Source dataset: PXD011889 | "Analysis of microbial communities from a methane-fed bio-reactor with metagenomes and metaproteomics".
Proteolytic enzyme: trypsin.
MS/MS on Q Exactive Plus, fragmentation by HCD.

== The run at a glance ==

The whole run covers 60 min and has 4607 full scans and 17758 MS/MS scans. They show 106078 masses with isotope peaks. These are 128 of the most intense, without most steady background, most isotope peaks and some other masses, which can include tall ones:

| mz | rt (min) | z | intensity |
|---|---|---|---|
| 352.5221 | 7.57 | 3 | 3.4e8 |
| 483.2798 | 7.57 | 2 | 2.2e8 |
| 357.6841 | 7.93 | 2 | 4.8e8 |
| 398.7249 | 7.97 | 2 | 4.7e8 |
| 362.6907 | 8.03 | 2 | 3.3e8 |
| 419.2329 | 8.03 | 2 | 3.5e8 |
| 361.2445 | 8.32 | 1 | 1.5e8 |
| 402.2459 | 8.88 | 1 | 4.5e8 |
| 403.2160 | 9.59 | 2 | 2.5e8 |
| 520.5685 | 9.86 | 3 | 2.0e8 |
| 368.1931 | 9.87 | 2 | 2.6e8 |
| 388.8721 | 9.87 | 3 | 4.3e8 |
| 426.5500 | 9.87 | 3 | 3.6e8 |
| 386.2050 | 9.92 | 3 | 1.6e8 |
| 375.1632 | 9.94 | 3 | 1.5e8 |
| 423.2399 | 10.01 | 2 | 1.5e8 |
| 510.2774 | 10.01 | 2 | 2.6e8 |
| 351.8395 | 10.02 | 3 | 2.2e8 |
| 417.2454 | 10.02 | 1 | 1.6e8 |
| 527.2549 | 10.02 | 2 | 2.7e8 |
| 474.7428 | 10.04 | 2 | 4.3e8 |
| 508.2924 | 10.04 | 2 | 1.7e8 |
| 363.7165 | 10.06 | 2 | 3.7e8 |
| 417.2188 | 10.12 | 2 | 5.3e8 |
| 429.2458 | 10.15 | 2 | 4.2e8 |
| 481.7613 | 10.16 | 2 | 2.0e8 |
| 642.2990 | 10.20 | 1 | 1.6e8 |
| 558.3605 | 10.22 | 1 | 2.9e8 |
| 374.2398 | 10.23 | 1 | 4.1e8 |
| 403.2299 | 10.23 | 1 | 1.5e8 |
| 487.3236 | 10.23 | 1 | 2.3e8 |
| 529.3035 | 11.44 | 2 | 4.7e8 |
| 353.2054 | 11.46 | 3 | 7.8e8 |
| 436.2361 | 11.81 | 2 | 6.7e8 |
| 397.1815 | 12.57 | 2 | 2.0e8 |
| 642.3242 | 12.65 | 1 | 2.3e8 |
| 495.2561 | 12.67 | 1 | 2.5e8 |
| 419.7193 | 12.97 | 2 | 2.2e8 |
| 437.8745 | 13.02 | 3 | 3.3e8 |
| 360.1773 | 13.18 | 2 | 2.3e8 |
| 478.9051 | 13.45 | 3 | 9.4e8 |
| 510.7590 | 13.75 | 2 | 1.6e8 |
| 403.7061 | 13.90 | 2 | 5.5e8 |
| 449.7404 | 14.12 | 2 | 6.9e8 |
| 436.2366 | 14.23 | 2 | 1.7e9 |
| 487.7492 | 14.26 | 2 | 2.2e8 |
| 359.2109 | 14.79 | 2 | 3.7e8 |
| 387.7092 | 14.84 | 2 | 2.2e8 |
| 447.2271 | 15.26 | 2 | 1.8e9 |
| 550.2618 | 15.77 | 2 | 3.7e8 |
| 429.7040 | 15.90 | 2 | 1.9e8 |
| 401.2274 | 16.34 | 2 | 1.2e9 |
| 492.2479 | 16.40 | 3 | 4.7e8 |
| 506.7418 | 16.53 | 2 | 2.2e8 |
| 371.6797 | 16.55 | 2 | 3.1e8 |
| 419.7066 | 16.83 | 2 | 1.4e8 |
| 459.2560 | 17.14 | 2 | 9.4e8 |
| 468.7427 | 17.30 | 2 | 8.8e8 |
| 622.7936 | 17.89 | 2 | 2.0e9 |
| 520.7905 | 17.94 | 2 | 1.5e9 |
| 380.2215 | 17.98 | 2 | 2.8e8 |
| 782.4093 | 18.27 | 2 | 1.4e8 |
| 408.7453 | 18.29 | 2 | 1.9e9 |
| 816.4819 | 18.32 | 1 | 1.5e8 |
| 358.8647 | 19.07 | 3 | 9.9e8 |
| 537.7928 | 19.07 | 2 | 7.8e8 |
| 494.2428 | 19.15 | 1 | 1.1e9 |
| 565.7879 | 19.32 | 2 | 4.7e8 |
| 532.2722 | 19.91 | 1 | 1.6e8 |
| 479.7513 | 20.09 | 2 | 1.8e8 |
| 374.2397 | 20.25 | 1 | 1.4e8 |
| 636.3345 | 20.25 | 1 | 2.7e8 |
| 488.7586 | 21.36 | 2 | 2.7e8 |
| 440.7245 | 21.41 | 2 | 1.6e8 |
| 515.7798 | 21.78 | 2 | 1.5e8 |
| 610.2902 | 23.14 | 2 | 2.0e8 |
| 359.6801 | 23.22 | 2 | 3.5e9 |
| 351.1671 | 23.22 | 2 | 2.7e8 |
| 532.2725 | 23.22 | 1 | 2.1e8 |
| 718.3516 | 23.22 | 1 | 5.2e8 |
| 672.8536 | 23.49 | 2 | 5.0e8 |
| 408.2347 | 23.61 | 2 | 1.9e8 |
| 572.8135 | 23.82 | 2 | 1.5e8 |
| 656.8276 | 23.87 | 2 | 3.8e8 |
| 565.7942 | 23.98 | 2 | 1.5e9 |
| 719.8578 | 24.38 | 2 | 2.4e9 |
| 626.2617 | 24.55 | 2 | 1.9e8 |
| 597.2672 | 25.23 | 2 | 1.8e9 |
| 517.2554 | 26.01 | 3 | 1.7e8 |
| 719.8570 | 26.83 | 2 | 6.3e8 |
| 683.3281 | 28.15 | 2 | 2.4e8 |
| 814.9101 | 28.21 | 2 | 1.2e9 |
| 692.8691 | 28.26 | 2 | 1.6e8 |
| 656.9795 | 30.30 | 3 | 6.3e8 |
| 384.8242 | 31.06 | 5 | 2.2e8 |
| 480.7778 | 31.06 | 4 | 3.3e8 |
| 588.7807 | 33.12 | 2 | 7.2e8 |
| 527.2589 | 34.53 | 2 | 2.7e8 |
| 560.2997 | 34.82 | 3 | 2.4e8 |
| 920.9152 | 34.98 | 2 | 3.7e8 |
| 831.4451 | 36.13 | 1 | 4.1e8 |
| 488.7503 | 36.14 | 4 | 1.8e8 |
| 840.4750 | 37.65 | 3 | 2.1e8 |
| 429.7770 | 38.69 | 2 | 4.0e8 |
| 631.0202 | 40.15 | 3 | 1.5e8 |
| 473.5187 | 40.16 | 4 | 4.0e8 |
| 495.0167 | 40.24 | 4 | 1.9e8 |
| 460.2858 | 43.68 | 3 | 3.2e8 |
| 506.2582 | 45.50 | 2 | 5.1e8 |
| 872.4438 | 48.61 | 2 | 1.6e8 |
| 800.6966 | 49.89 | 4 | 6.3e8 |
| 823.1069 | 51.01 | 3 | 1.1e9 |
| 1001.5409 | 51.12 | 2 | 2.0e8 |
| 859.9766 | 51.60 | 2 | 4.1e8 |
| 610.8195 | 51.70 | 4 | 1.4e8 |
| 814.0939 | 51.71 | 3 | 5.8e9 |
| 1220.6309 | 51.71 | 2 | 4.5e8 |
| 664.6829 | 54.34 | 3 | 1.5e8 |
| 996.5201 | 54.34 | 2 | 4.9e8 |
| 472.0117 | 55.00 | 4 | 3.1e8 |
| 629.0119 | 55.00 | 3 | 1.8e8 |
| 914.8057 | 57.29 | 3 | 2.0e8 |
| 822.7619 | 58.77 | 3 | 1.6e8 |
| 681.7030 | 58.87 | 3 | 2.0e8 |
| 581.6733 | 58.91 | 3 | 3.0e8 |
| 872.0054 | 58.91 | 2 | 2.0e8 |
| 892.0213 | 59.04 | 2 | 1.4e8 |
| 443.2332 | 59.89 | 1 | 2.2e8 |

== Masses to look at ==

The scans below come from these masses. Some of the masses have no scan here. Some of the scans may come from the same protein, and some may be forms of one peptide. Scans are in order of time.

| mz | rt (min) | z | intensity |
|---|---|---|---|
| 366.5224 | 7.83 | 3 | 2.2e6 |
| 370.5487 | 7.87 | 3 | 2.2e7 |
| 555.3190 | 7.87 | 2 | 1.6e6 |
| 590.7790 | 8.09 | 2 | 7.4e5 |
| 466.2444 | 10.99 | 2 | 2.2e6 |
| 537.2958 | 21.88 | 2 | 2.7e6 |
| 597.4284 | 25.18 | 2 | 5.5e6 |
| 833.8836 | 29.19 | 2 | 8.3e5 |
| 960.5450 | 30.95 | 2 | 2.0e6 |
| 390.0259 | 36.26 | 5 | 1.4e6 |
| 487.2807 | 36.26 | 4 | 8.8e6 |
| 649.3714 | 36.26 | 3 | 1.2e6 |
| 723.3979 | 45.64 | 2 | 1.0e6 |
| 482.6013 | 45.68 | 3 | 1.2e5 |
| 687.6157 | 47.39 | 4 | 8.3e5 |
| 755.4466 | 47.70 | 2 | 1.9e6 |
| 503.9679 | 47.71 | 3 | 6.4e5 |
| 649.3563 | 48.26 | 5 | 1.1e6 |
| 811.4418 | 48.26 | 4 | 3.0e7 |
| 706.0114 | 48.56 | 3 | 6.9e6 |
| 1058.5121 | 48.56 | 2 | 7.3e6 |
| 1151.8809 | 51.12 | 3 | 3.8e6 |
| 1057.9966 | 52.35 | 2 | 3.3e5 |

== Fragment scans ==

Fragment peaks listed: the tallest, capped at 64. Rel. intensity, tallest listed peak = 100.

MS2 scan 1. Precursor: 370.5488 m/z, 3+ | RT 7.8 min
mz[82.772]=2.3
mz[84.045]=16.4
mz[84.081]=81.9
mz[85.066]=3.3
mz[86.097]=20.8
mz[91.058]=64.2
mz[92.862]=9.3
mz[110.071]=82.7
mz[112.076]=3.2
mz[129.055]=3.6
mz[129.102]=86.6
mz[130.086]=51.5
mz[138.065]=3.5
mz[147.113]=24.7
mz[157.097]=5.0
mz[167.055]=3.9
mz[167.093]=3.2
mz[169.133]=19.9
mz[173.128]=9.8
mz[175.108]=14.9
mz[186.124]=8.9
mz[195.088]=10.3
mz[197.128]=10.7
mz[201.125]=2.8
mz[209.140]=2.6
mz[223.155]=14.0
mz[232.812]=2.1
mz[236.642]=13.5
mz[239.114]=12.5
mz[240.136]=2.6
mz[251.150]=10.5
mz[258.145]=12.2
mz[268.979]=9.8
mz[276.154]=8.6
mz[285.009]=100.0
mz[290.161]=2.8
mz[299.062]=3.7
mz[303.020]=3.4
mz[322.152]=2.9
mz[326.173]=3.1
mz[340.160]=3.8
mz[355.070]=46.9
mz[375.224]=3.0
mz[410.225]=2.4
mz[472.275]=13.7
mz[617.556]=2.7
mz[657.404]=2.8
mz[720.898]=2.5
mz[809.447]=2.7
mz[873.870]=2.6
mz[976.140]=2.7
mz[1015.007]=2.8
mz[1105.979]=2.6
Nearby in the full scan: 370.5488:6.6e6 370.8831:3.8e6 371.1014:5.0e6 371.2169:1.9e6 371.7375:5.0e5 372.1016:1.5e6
Explained peaks: 147.113: y1 +K; 276.154: y2 +E; 375.224: y3 +V; 472.275: y4 +P; 236.642: y4^2; 340.160: b3 +TTH; 129.102: y1-H2O; 130.086: y1-NH3; 258.145: y2-H2O; 322.152: b3-H2O; 175.108: a2; 326.173: internal-PVE; 84.045: E-H2O immonium; 84.081: K-NH3 immonium; 86.097: L/I immonium; 110.071: H immonium
ID: TTHLGKPVEK
Confidence: 99%
Runners-up: n/a
From: PQQ-dependent dehydrogenase, methanol/ethanol family (F7D13_10890, A0ABX6EIM0, Methylocystis rosea)

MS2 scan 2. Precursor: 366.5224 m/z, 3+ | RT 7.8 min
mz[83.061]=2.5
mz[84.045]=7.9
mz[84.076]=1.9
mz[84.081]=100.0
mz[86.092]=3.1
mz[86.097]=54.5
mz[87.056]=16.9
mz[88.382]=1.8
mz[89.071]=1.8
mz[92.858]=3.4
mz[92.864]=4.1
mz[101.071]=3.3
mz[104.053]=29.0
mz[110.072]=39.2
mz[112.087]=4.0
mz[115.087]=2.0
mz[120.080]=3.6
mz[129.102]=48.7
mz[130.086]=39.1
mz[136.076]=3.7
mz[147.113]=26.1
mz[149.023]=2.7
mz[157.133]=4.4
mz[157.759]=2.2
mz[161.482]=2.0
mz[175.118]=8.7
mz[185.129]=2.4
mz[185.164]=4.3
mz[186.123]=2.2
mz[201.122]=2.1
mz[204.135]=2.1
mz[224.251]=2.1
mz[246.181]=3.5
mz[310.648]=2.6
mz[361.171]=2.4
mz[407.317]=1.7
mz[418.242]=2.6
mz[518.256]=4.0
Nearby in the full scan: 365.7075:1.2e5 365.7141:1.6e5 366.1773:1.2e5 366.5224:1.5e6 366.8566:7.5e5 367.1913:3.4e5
Explained peaks: none
ID: no reliable match

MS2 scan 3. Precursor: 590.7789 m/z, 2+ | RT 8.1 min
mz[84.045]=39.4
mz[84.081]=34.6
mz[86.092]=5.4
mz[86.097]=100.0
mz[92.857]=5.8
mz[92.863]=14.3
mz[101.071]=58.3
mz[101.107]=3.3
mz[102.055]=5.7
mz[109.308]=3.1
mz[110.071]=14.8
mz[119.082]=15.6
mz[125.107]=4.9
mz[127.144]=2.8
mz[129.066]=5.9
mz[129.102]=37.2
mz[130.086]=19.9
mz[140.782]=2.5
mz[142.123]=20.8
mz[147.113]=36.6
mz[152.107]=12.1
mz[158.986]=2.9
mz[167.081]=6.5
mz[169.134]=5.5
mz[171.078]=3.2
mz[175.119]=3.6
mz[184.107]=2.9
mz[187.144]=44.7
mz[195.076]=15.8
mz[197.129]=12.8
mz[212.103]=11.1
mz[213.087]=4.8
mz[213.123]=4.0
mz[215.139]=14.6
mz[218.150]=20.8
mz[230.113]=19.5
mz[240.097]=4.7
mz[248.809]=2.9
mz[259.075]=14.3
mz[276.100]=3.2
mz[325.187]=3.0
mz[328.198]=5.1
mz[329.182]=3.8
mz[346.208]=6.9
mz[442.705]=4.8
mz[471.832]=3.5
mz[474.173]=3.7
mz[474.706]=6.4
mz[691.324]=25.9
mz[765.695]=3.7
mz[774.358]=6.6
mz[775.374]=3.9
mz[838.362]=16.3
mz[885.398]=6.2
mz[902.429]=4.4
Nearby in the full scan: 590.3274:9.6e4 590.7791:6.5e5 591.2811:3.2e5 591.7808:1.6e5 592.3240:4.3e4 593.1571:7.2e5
Explained peaks: 147.113: y1 +K; 218.150: y2 +A; 346.208: y3 +Q; 691.324: y6 +TDE; 838.362: y7 +M[Oxidation]; 215.139: b2 +LT; 129.102: y1-H2O; 130.086: y1-NH3; 328.198: y3-H2O; 329.182: y3-NH3; 774.358: y7-CH4SO; 474.706: y8-H2O^2; 197.129: b2-H2O; 325.187: b3-H2O; 187.144: a2; 212.103: internal-TQ-H2O; 230.113: internal-TQ; 276.100: internal-QM[Oxidation]; 84.045: E-H2O immonium; 84.081: K-NH3 immonium; 86.097: L/I immonium; 101.071: Q immonium; 101.107: K immonium; 102.055: E immonium
ID: LTQM[Oxidation]TDEQAK
Confidence: 99%
Runners-up: n/a
From: Adenosylhomocysteinase (ahcY, A0ABX6EJY7, Methylocystis rosea)

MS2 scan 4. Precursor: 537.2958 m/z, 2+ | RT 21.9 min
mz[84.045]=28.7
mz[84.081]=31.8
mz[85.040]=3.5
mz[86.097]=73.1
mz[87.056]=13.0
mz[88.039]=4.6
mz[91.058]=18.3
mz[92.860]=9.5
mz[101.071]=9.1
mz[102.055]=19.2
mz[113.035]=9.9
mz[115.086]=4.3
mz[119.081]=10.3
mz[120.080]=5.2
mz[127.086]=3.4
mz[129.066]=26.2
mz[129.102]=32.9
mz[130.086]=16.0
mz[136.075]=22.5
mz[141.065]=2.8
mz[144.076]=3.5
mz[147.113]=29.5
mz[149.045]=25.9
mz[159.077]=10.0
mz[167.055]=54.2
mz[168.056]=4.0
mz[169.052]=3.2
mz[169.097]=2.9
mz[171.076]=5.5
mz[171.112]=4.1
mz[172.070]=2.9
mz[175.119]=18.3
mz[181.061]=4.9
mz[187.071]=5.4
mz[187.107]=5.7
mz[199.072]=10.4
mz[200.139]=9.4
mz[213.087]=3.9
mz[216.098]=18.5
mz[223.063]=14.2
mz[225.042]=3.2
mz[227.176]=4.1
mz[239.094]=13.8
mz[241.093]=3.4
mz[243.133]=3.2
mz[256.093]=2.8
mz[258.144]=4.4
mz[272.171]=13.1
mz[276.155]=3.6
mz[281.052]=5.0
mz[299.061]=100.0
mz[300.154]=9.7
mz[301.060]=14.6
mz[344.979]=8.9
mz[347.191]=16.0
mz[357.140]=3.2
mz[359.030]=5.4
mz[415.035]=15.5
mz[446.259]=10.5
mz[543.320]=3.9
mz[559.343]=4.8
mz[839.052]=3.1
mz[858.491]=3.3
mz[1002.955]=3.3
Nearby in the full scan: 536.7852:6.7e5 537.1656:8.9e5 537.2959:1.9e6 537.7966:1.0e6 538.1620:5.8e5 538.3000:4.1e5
Explained peaks: 147.113: y1 +K; 276.155: y2 +E; 347.191: y3 +A; 446.259: y4 +V; 559.343: y5 +L; 858.491: y8 +GEL; 216.098: b2 +TN; 129.102: y1-H2O; 130.086: y1-NH3; 258.144: y2-H2O; 199.072: b2-NH3; 256.093: b3-NH3; 300.154: internal-GEL; 84.045: E-H2O immonium; 84.081: K-NH3 immonium; 86.097: L/I immonium; 87.056: N immonium; 102.055: E immonium
ID: TNGELLVAEK
Confidence: 95%
Runners-up: n/a
From: a variant or close relative of PQQ-dependent dehydrogenase, methanol/ethanol family (F7D13_10890, A0ABX6EIM0, Methylocystis rosea)

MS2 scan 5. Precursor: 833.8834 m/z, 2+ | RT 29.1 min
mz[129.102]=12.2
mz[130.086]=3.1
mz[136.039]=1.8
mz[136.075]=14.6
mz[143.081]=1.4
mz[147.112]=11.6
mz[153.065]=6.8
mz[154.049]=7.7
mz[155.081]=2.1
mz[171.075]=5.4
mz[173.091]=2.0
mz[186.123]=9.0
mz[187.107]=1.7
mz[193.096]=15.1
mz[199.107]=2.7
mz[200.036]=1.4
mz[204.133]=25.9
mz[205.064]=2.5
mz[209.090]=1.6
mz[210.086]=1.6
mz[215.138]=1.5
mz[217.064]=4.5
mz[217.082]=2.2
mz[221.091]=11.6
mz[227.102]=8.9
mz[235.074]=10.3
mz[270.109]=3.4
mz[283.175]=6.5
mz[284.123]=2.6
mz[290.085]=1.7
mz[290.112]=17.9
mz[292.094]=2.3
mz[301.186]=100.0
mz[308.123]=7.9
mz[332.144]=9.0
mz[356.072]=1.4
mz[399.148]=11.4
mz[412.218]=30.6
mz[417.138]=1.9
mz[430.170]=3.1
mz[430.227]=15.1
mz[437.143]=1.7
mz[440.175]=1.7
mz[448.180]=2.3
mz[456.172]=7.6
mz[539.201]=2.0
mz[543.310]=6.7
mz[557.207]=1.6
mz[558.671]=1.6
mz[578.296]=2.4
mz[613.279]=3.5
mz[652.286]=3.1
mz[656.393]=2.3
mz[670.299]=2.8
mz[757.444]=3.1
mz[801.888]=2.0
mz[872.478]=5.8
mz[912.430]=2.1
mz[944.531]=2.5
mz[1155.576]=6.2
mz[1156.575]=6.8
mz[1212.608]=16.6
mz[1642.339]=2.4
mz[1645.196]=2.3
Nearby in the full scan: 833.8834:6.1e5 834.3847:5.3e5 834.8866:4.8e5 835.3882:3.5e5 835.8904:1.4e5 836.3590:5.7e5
Explained peaks: 147.112: y1 +K; 204.133: y2 +G; 301.186: y3 +P; 430.227: y4 +E; 543.310: y5 +I; 656.393: y6 +L; 757.444: y7 +T; 1155.576: y11; 578.296: y11^2; 1212.608: y12 +G; 221.091: b2 +GY; 308.123: b3 +S; 129.102: y1-H2O; 130.086: y1-NH3; 186.123: y2-H2O; 187.107: y2-NH3; 283.175: y3-H2O; 412.218: y4-H2O; 290.112: b3-H2O; 437.143: b4-H2O; 448.180: b5-CH4SO; 193.096: a2; 155.081: internal-GP; 199.107: internal-EP-CO; 205.064: internal-M[Oxidation]G; 209.090: internal-EP-H2O; 215.138: internal-TL; 217.064: internal-SM[Oxidation]-H2O; 217.082: internal-DT; 227.102: internal-EP; 235.074: internal-SM[Oxidation]; 270.109: internal-GPD; 284.123: internal-PDA; 292.094: internal-SM[Oxidation]G; 399.148: internal-PDAD; 613.279: internal-PDADTL; 136.075: Y immonium; 1156.575: y11 M+1
ID: GYSM[Oxidation]GPDADTLIEPGK
Confidence: 99%
Runners-up: n/a
From: PQQ-dependent dehydrogenase, methanol/ethanol family (F7D13_10890, A0ABX6EIM0, Methylocystis rosea)

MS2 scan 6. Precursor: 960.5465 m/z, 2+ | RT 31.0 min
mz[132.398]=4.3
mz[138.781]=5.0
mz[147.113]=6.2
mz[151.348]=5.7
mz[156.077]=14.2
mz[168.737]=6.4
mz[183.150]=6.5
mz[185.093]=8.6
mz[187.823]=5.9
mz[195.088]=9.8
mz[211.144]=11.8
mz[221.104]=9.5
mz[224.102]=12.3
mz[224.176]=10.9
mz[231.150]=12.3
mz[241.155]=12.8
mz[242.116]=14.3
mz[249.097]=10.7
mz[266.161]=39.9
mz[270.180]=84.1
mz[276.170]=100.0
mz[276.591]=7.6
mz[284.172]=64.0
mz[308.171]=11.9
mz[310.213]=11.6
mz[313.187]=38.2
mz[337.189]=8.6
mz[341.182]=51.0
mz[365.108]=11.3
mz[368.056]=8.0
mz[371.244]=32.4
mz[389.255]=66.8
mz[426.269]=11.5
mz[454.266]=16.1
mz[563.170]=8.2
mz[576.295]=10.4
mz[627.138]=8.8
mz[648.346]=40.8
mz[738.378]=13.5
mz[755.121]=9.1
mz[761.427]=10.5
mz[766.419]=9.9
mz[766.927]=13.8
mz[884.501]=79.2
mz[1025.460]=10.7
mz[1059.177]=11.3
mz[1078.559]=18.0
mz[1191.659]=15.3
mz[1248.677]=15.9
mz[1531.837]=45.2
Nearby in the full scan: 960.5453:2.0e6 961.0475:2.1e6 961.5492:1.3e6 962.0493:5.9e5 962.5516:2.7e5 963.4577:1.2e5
Explained peaks: 147.113: y1 +K; 284.172: y2 +H; 884.501: y7; 1191.659: y10 +IGH; 1531.837: y14; 766.419: y14^2; 276.170: b2 +FK; 389.255: b3 +L; 266.161: y2-H2O; 371.244: b3-H2O; 183.150: internal-LP-CO; 185.093: internal-PS; 195.088: internal-GH; 211.144: internal-LP; 224.102: internal-PSG-H2O; 242.116: internal-PSG; 270.180: internal-GVI; 308.171: internal-IGH; 310.213: internal-PIV; 341.182: internal-PSGV; 426.269: internal-KLPS; 454.266: internal-PSGVI; 766.927: y14^2 M+1
ID: FKLPSGVIGHPIVYQHK
Confidence: 90%
Runners-up: n/a
From: PQQ-dependent dehydrogenase, methanol/ethanol family (F7D13_08115, A0ABX6EHT5, Methylocystis rosea)

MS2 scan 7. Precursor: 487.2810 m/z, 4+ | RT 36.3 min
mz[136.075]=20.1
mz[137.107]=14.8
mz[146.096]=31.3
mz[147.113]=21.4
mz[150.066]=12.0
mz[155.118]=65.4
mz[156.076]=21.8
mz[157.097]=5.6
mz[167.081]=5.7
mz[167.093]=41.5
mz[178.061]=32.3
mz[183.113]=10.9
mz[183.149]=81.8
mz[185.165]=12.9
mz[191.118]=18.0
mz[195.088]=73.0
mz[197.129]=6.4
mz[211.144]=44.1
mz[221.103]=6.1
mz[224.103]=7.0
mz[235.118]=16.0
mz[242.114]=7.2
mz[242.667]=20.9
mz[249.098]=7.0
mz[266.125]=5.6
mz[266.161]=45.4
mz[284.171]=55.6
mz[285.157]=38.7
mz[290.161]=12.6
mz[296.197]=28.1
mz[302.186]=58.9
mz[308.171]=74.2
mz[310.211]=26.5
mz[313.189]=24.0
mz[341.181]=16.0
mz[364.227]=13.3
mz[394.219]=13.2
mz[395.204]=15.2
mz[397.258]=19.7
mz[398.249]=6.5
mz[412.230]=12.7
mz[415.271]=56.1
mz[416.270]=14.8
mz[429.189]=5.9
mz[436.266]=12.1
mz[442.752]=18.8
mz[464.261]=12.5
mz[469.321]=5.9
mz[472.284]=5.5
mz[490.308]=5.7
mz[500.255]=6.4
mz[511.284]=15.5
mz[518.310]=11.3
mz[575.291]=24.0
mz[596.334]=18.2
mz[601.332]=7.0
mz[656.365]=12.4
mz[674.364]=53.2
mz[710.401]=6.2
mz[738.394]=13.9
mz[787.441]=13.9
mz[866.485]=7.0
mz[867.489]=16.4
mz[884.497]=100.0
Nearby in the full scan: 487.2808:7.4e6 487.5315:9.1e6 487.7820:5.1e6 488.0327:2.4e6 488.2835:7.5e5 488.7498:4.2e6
Compared with scan 6, this peptide measures about 26.02 Da heavier. Shared peaks include that scan's y1, y2 and y7. Shifted by that mass: scan 6's b2 to 302.186, b3 to 415.271.
Explained peaks: 147.113: y1 +K; 284.171: y2 +H; 412.230: y3 +Q; 575.291: y4 +Y; 674.364: y5 +V; 787.441: y6 +I; 394.219: y6^2; 884.497: y7 +P; 442.752: y7^2; 511.284: y8^2 +H; 596.334: y10^2 +IG; 302.186: b2 +[Delta:H(2)C(2)]-FK; 415.271: b3 +L; 656.365: b6 +PSG; 266.161: y2-H2O; 395.204: y3-NH3; 285.157: b2-NH3; 397.258: b3-H2O; 398.249: b3-NH3; 146.096: a1; 157.097: internal-GV; 167.093: internal-GH-CO; 183.149: internal-LP-CO; 195.088: internal-GH; 211.144: internal-LP; 224.103: internal-PSG-H2O; 235.118: internal-HP; 242.114: internal-PSG; 266.125: internal-QH; 308.171: internal-IGH; 310.211: internal-PIV; 341.181: internal-PSGV; 429.189: internal-YQH; 601.332: internal-PIVYQ; 738.394: internal-PIVYQH; 136.075: Y immonium
ID: [Delta:H(2)C(2)]-FKLPSGVIGHPIVYQHK
Confidence: 80%
Runners-up: something unlisted [20%]
From: PQQ-dependent dehydrogenase, methanol/ethanol family (F7D13_08115, A0ABX6EHT5, Methylocystis rosea), if the peptide is right

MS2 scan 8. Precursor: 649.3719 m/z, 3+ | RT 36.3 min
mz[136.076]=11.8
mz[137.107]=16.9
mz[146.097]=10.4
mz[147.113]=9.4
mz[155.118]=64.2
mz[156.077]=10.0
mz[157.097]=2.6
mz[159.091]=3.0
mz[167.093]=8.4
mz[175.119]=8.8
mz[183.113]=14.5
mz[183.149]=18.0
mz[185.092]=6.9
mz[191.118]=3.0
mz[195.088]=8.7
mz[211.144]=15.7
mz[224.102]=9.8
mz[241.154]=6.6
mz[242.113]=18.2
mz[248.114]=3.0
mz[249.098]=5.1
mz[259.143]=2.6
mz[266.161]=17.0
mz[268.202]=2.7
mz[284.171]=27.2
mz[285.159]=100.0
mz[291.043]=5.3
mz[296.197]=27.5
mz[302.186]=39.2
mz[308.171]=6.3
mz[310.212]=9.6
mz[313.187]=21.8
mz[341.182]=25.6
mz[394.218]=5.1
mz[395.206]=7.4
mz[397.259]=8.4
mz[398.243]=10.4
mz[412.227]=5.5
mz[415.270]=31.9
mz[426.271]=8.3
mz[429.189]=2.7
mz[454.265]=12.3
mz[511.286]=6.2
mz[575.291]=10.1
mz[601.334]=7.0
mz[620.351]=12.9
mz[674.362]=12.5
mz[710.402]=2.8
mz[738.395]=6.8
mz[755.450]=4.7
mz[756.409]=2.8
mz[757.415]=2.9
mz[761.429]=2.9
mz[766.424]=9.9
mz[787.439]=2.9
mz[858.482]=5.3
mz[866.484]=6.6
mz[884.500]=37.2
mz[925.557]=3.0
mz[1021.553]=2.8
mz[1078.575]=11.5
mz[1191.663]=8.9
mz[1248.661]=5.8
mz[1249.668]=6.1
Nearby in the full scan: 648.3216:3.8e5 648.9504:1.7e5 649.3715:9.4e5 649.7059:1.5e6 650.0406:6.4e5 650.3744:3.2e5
Relative to scan 6, the neutral mass is about 26.02 Da heavier. The peaks in common include scan 6's y1, y2, y7, y10 and y14^2. Moved by the same mass: scan 6's b2 to 302.186, b3 to 415.270.
Explained peaks: 147.113: y1 +K; 284.171: y2 +H; 412.227: y3 +Q; 575.291: y4 +Y; 674.362: y5 +V; 787.439: y6 +I; 884.500: y7 +P; 1021.553: y8 +H; 511.286: y8^2; 1078.575: y9 +G; 1191.663: y10 +I; 766.424: y14^2; 302.186: b2 +[Delta:H(2)C(2)]-FK; 415.270: b3 +L; 755.450: b7; 925.557: b9 +IG; 266.161: y2-H2O; 394.218: y3-H2O; 395.206: y3-NH3; 757.415: y14-H2O^2; 285.159: b2-NH3; 397.259: b3-H2O; 398.243: b3-NH3; 454.265: b9-H2O^2; 146.097: a1; 157.097: internal-GV; 167.093: internal-GH-CO; 183.149: internal-LP-CO; 185.092: internal-PS; 195.088: internal-GH; 211.144: internal-LP; 224.102: internal-PSG-H2O; 242.113: internal-PSG; 308.171: internal-IGH; 310.212: internal-PIV; 341.182: internal-PSGV; 426.271: internal-KLPS; 429.189: internal-YQH; 601.334: internal-PIVYQ; 738.395: internal-PIVYQH; 136.076: Y immonium
ID: [Delta:H(2)C(2)]-FKLPSGVIGHPIVYQHK
Confidence: 85%
Runners-up: something unlisted [15%]
From: PQQ-dependent dehydrogenase, methanol/ethanol family (F7D13_08115, A0ABX6EHT5, Methylocystis rosea)

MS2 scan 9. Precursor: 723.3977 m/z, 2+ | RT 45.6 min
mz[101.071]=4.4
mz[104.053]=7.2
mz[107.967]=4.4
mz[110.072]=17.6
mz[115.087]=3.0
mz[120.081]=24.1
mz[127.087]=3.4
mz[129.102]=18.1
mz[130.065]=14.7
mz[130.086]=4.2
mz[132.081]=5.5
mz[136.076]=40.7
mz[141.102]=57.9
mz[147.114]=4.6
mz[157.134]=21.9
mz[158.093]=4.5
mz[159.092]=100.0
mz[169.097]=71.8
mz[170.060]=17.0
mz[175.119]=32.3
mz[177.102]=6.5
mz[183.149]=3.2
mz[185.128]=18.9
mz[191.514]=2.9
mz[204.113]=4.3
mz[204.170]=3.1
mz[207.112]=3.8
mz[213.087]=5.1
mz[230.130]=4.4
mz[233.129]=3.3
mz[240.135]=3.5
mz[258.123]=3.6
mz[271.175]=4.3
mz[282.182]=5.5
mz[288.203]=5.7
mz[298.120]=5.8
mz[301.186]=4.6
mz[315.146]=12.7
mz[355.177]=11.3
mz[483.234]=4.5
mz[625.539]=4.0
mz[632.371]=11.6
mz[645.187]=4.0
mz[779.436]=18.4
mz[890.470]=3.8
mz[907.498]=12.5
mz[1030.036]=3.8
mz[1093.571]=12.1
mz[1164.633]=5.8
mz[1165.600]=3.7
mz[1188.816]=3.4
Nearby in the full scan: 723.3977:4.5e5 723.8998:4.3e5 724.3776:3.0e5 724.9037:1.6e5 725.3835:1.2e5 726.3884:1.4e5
Explained peaks: 175.119: y1 +R; 288.203: y2 +L; 632.371: y6; 779.436: y7 +F; 907.498: y8 +Q; 1093.571: y9 +W; 185.128: b2 +LA; 282.182: b3 +P; 158.093: y1-NH3; 271.175: y2-NH3; 890.470: y8-NH3; 157.134: a2; 141.102: internal-AP-CO; 169.097: internal-AP; 230.130: internal-AW-CO; 240.135: internal-APA; 258.123: internal-AW; 315.146: internal-WQ; 355.177: internal-PAW; 483.234: internal-PAWQ; 101.071: Q immonium; 120.081: F immonium; 159.092: W immonium
ID: LAPAWQFSTGVLR
Confidence: 99%
Runners-up: n/a
From: PQQ-dependent dehydrogenase, methanol/ethanol family (F7D13_10890, A0ABX6EIM0, Methylocystis rosea)

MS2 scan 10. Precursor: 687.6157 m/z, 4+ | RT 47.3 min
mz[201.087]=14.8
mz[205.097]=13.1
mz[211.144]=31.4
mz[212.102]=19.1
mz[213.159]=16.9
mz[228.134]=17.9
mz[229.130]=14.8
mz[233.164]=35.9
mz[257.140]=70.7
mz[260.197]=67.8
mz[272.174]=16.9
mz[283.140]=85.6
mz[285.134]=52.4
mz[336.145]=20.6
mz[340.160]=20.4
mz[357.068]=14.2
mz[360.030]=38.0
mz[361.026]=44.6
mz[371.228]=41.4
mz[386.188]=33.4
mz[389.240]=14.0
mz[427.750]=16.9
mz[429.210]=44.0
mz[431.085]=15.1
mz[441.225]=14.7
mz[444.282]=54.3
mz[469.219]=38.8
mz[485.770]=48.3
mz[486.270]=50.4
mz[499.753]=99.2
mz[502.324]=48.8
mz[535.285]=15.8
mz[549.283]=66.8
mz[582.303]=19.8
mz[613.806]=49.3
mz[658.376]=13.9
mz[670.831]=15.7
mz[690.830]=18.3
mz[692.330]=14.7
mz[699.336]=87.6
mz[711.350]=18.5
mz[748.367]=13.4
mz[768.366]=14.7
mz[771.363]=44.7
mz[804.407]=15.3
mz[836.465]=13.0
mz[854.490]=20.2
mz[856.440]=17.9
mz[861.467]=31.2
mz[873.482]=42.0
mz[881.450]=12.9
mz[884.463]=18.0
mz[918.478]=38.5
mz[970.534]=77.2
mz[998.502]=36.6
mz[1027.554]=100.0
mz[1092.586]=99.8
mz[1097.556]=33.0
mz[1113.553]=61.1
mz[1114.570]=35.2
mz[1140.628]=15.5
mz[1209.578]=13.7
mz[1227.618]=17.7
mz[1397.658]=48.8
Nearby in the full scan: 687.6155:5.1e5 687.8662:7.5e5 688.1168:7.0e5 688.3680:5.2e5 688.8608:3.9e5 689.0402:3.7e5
Explained peaks: 260.197: y2 +IK; 389.240: y3 +E; 502.324: y4 +I; 873.482: y7 +GQW; 970.534: y8 +P; 485.770: y8^2; 1027.554: y9 +G; 1140.628: y10 +I; 884.463: b7; 998.502: b8 +N; 499.753: b8^2; 1097.556: b9 +V; 549.283: b9^2; 613.806: b10^2 +E; 670.831: b12^2 +GG; 1397.658: b13 +G; 699.336: b13^2; 804.407: b15^2 +PI; 371.228: y3-H2O; 856.440: y7-NH3; 768.366: b6-NH3; 1209.578: b10-NH3; 690.830: b13-NH3^2; 1114.570: b21-H2O^2; 211.144: internal-PI; 212.102: internal-GGP; 228.134: internal-QV; 283.140: internal-PGQ; 340.160: internal-GPGQ; 429.210: internal-WIE; 469.219: internal-PGQW; 582.303: internal-PGQWI; 711.350: internal-PGQWIE; 486.270: y8^2 M+1
ID: [Delta:H(2)C(2)]-WHVHAQVNVEGGGPIIGPGQWIEIK
Confidence: 50%
Runners-up: something unlisted [50%]
From: Methane monooxygenase/ammonia monooxygenase subunit B (F7D13_05015, A0ABX6EKH0, Methylocystis rosea), if the peptide is right

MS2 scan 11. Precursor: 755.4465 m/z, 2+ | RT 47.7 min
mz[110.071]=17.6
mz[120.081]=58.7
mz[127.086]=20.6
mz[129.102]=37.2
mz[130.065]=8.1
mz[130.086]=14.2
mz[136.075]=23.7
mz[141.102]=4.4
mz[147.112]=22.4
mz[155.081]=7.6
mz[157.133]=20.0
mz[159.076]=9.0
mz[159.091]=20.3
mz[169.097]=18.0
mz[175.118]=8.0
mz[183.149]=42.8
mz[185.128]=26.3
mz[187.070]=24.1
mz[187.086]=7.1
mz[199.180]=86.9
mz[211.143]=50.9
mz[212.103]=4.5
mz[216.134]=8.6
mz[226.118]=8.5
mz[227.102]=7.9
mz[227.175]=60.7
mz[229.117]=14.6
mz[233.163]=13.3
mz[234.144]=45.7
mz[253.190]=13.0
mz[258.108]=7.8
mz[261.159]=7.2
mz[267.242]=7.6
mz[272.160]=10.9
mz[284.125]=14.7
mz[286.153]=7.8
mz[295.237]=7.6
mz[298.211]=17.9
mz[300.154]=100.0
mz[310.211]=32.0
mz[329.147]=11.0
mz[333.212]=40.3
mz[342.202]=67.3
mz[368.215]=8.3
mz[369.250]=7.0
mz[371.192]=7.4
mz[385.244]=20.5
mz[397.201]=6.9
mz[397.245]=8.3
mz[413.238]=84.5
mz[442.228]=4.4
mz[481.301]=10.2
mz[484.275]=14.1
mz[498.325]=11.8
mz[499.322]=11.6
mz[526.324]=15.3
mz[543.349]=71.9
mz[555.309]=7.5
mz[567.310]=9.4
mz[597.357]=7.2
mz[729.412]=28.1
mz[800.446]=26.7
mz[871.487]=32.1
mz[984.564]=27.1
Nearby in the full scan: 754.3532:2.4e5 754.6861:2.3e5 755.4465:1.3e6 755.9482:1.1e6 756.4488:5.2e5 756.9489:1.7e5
Explained peaks: 147.112: y1 +K; 234.144: y2 +S; 333.212: y3 +V; 543.349: y5 +PI; 729.412: y7 +GE; 800.446: y8 +A; 871.487: y9 +A; 984.564: y10 +L; 227.175: b2 +LL; 342.202: b3 +D; 413.238: b4 +A; 526.324: b5 +L; 129.102: y1-H2O; 130.086: y1-NH3; 216.134: y2-H2O; 484.275: y10-NH3^2; 199.180: a2; 385.244: a4; 498.325: a5; 157.133: internal-AL-CO; 159.076: internal-DA-CO; 183.149: internal-PI-CO; 185.128: internal-AL; 187.070: internal-DA; 211.143: internal-PI; 227.102: internal-EP; 229.117: internal-LD; 258.108: internal-AGE; 284.125: internal-GEP; 298.211: internal-ALL; 300.154: internal-LDA; 310.211: internal-PIV; 329.147: internal-AAGE; 369.250: internal-ALLA; 397.245: internal-PIVS
ID: LLDALLAAGEPIVSK
Confidence: 99%
Runners-up: n/a
From: (2Fe-2S) ferredoxin (LMG27198_30760, A0A9W6GWE4, Methylocystis echinoides)

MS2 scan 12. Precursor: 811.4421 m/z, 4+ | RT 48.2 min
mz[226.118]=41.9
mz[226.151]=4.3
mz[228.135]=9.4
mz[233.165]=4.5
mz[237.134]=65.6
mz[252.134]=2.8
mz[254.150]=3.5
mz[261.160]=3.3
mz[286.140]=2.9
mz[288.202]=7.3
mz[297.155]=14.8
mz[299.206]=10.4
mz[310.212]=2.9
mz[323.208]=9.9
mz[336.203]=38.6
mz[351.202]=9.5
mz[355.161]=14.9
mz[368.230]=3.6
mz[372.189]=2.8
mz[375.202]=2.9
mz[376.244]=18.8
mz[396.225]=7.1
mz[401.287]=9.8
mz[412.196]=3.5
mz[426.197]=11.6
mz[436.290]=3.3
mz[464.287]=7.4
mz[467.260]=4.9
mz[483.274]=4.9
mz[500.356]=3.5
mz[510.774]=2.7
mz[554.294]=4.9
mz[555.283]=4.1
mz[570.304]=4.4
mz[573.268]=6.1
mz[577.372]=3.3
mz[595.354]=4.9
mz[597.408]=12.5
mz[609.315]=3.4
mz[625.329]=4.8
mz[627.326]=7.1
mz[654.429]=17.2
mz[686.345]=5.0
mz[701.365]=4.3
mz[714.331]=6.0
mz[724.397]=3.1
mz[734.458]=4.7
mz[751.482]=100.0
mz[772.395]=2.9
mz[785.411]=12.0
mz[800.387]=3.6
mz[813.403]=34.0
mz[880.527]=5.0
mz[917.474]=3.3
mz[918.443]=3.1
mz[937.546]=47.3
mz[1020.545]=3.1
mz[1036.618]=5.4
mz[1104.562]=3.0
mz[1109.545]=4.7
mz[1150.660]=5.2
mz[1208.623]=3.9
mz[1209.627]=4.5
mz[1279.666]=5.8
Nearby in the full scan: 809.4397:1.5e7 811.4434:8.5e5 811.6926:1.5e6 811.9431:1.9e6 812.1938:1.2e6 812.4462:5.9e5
Explained peaks: 288.202: y2 +VR[Methyl]; 401.287: y3 +L; 500.356: y4 +V; 597.408: y5 +P; 299.206: y5^2; 654.429: y6 +G; 751.482: y7 +P; 376.244: y7^2; 880.527: y8 +E; 937.546: y9 +G; 734.458: y7-NH3; 252.134: internal-PGP; 254.150: internal-GPV; 297.155: internal-PQA; 310.212: internal-PVL; 351.202: internal-PGPV; 355.161: internal-AGEP; 375.202: internal-FLN; 396.225: internal-PQAV; 412.196: internal-WPQ; 464.287: internal-PGPVL; 467.260: internal-PQAVA
ID: IHVFSAWPQAVANPRVSFLNAGEPGPVLVR[Methyl]
Confidence: 40%
Runners-up: something unlisted [60%]
From: Methane monooxygenase/ammonia monooxygenase subunit B (F7D13_05015, A0ABX6EKH0, Methylocystis rosea), if the peptide is right

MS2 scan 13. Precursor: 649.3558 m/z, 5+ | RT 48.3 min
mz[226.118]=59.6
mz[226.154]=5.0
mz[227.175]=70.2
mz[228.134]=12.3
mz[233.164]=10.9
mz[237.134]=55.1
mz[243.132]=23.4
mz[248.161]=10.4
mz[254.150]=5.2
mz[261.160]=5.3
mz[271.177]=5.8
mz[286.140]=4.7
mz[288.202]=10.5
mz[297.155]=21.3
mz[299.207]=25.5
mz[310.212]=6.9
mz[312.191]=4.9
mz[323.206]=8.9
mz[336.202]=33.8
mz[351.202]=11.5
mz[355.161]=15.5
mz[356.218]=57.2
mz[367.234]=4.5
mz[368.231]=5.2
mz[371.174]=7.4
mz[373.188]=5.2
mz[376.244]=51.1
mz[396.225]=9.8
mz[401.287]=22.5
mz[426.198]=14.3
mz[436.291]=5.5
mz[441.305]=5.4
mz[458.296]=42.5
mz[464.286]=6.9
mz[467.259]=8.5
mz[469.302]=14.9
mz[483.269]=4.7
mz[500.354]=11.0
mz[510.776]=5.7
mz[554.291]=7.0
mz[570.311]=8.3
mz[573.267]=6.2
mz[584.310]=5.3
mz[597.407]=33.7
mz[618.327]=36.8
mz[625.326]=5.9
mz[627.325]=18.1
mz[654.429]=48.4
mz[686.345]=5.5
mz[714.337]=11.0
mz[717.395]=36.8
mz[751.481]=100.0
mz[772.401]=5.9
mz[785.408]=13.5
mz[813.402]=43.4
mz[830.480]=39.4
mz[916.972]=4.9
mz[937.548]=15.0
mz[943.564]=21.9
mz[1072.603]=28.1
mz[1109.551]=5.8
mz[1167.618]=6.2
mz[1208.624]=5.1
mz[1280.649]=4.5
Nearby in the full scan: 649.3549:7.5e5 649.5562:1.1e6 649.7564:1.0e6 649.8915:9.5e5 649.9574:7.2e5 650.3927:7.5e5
Explained peaks: 288.202: y2 +VR[Methyl]; 401.287: y3 +L; 500.354: y4 +V; 597.407: y5 +P; 299.207: y5^2; 654.429: y6 +G; 751.481: y7 +P; 376.244: y7^2; 937.548: y9 +GE; 271.177: y2-NH3; 254.150: internal-GPV; 297.155: internal-PQA; 310.212: internal-PVL; 351.202: internal-PGPV; 355.161: internal-AGEP; 367.234: internal-GPVL; 396.225: internal-PQAV; 464.286: internal-PGPVL; 467.259: internal-PQAVA
ID: IHVFSAWPQAVANPRVSFLNAGEPGPVLVR[Methyl]
Confidence: 40%
Runners-up: something unlisted [60%]
From: Methane monooxygenase/ammonia monooxygenase subunit B (F7D13_05015, A0ABX6EKH0, Methylocystis rosea), if the peptide is right

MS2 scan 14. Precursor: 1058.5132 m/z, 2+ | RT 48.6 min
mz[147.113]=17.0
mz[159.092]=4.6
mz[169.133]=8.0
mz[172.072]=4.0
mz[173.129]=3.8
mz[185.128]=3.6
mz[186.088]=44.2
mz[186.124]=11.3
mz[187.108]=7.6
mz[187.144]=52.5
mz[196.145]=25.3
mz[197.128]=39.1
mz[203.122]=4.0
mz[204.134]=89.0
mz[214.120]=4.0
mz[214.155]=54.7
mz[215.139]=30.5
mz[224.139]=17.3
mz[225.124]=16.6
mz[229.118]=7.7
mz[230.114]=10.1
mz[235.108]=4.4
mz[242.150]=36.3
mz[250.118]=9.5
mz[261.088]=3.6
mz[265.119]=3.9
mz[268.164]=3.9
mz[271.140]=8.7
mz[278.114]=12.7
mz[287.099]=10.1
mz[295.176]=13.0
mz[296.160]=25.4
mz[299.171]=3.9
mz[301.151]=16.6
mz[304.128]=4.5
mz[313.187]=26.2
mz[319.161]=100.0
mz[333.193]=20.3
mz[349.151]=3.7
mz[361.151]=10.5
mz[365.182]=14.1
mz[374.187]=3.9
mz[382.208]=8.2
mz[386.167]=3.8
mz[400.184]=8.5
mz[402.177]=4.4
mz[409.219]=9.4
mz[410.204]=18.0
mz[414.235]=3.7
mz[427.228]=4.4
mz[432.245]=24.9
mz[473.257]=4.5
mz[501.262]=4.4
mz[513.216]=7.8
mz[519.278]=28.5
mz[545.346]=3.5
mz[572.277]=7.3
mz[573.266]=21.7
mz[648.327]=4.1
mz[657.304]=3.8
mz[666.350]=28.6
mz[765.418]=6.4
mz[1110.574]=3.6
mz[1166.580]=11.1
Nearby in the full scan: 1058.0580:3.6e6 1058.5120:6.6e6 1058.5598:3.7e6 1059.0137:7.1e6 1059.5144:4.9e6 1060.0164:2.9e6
Explained peaks: 147.113: y1 +K; 204.134: y2 +G; 319.161: y3 +D; 432.245: y4 +L; 519.278: y5 +S; 666.350: y6 +F; 765.418: y7 +V; 1166.580: y12; 242.150: b2 +QL; 313.187: b3 +A; 427.228: b4 +N; 186.124: y2-H2O; 187.108: y2-NH3; 301.151: y3-H2O; 414.235: y4-H2O; 501.262: y5-H2O; 224.139: b2-H2O; 225.124: b2-NH3; 295.176: b3-H2O; 296.160: b3-NH3; 409.219: b4-H2O; 410.204: b4-NH3; 573.266: b5-NH3; 214.155: a2; 172.072: internal-GGG; 185.128: internal-LA; 186.088: internal-AN; 214.120: internal-GGV; 229.118: internal-LD; 230.114: internal-TQ; 235.108: internal-FS; 250.118: internal-NY-CO; 265.119: internal-YT; 271.140: internal-GGGV; 278.114: internal-NY; 299.171: internal-LAN; 349.151: internal-ANY
ID: QLANYTQMGGGVMVFSLDGK
Confidence: 99%
Runners-up: n/a
From: PQQ-dependent dehydrogenase, methanol/ethanol family (F7D13_08115, A0ABX6EHT5, Methylocystis rosea)

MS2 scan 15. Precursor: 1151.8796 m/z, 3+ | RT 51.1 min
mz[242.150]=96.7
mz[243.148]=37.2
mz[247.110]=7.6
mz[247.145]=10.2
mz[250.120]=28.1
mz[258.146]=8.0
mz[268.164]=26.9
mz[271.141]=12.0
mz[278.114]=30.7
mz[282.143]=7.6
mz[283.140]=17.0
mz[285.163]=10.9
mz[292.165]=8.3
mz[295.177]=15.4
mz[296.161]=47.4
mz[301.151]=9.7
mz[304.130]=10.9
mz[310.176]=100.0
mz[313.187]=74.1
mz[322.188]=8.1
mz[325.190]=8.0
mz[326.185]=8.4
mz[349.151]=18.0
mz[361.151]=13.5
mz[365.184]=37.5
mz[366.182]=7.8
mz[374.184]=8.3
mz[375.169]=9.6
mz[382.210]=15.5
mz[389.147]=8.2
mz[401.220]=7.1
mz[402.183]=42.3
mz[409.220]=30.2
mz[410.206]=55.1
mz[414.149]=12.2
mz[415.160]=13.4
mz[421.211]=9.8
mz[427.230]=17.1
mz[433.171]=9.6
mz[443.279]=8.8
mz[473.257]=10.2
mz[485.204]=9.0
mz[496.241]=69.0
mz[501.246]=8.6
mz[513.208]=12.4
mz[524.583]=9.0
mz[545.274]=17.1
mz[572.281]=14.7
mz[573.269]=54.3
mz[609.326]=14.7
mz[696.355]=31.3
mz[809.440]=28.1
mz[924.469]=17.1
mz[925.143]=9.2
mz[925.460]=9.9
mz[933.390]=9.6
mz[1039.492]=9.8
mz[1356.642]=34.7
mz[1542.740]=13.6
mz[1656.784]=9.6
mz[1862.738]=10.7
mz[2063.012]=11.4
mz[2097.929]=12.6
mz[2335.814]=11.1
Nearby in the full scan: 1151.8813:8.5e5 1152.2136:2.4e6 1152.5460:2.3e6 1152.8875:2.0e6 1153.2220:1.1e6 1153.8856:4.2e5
Explained peaks: none
ID: no confident match

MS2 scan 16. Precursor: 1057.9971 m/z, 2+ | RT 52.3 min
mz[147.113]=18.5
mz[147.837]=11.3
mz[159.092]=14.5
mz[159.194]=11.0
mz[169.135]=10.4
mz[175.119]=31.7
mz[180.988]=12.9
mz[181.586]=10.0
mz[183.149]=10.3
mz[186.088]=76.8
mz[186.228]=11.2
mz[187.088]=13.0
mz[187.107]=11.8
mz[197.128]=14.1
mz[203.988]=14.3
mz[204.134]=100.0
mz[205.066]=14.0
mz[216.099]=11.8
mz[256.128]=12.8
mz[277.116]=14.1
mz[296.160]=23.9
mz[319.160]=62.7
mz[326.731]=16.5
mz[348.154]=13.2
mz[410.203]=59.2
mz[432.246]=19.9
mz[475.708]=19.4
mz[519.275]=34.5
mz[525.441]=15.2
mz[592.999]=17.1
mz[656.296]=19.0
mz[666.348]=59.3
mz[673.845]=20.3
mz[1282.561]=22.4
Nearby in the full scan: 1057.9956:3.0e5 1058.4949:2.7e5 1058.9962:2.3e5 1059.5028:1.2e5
Relative to scan 14, the neutral mass is about 1.03 Da lighter. Recurring here: scan 14's y1, y2, y3, y4, y5 and y6.
Explained peaks: 147.113: y1 +K; 204.134: y2 +G; 319.160: y3 +D; 432.246: y4 +L; 519.275: y5 +S; 666.348: y6 +F; 296.160: b3 +[Gln->pyro-Glu]-QLA; 410.203: b4 +N; 187.107: y2-NH3; 197.128: a2; 186.088: internal-AN; 205.066: internal-M[Oxidation]G
ID: [Gln->pyro-Glu]-QLANYTQM[Oxidation]GGGVMVFSLDGK
Confidence: 65%
Runners-up: [Gln->pyro-Glu]-QLANYTQMGGGVM[Oxidation]VFSLDGK [25%]
Too few site-determining ions to place the modification firmly.
From: PQQ-dependent dehydrogenase, methanol/ethanol family (F7D13_08115, A0ABX6EHT5, Methylocystis rosea)

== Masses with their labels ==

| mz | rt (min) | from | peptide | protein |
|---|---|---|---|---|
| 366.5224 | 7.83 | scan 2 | unlabelled | - |
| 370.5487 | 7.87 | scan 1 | TTHLGKPVEK | PQQ-dependent dehydrogenase, methanol/ethanol family (A0ABX6EIM0) |
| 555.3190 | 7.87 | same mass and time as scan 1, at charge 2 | TTHLGKPVEK | PQQ-dependent dehydrogenase, methanol/ethanol family (A0ABX6EIM0) |
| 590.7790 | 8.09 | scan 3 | LTQM[Oxidation]TDEQAK | ahcY |
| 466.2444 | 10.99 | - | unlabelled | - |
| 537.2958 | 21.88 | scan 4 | TNGELLVAEK | a variant or close relative of PQQ-dependent dehydrogenase, methanol/ethanol family (A0ABX6EIM0) |
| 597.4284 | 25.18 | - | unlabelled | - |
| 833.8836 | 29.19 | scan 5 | GYSM[Oxidation]GPDADTLIEPGK | PQQ-dependent dehydrogenase, methanol/ethanol family (A0ABX6EIM0) |
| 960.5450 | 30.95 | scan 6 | FKLPSGVIGHPIVYQHK | PQQ-dependent dehydrogenase, methanol/ethanol family (A0ABX6EHT5) |
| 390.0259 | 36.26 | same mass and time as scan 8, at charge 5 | [Delta:H(2)C(2)]-FKLPSGVIGHPIVYQHK | PQQ-dependent dehydrogenase, methanol/ethanol family (A0ABX6EHT5) |
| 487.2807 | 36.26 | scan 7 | [Delta:H(2)C(2)]-FKLPSGVIGHPIVYQHK (uncertain) | PQQ-dependent dehydrogenase, methanol/ethanol family (A0ABX6EHT5), if the peptide is right |
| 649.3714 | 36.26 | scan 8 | [Delta:H(2)C(2)]-FKLPSGVIGHPIVYQHK | PQQ-dependent dehydrogenase, methanol/ethanol family (A0ABX6EHT5) |
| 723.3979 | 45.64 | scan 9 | LAPAWQFSTGVLR | PQQ-dependent dehydrogenase, methanol/ethanol family (A0ABX6EIM0) |
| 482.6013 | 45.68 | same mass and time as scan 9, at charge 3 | LAPAWQFSTGVLR | PQQ-dependent dehydrogenase, methanol/ethanol family (A0ABX6EIM0) |
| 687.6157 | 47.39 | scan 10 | [Delta:H(2)C(2)]-WHVHAQVNVEGGGPIIGPGQWIEIK (uncertain) | Methane monooxygenase/ammonia monooxygenase subunit B (A0ABX6EKH0), if the peptide is right |
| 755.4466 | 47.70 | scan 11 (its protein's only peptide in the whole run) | LLDALLAAGEPIVSK | (2Fe-2S) ferredoxin (A0A9W6GWE4) (rests on one peptide) |
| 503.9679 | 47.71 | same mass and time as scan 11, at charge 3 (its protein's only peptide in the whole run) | LLDALLAAGEPIVSK | (2Fe-2S) ferredoxin (A0A9W6GWE4) (rests on one peptide) |
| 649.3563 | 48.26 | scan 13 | IHVFSAWPQAVANPRVSFLNAGEPGPVLVR[Methyl] (only a guess) | Methane monooxygenase/ammonia monooxygenase subunit B (A0ABX6EKH0), if the peptide is right |
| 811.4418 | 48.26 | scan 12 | IHVFSAWPQAVANPRVSFLNAGEPGPVLVR[Methyl] (only a guess) | Methane monooxygenase/ammonia monooxygenase subunit B (A0ABX6EKH0), if the peptide is right |
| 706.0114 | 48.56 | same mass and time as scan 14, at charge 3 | QLANYTQMGGGVMVFSLDGK | PQQ-dependent dehydrogenase, methanol/ethanol family (A0ABX6EHT5) |
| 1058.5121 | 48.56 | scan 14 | QLANYTQMGGGVMVFSLDGK | PQQ-dependent dehydrogenase, methanol/ethanol family (A0ABX6EHT5) |
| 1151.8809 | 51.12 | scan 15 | unlabelled | - |
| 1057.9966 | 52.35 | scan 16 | [Gln->pyro-Glu]-QLANYTQM[Oxidation]GGGVMVFSLDGK (site uncertain) | PQQ-dependent dehydrogenase, methanol/ethanol family (A0ABX6EHT5) |

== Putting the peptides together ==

- Scans 1, 4, 5 and 9: 4 peptides of PQQ-dependent dehydrogenase, methanol/ethanol family (F7D13_10890, A0ABX6EIM0, Methylocystis rosea) or of its close relatives.
- Scans 6, 8, 14 and 16: 2 peptides of PQQ-dependent dehydrogenase, methanol/ethanol family (F7D13_08115, A0ABX6EHT5, Methylocystis rosea). These scans cover residues 537-553 and 591-610 of its 624 residues. Scan 7 may belong here too.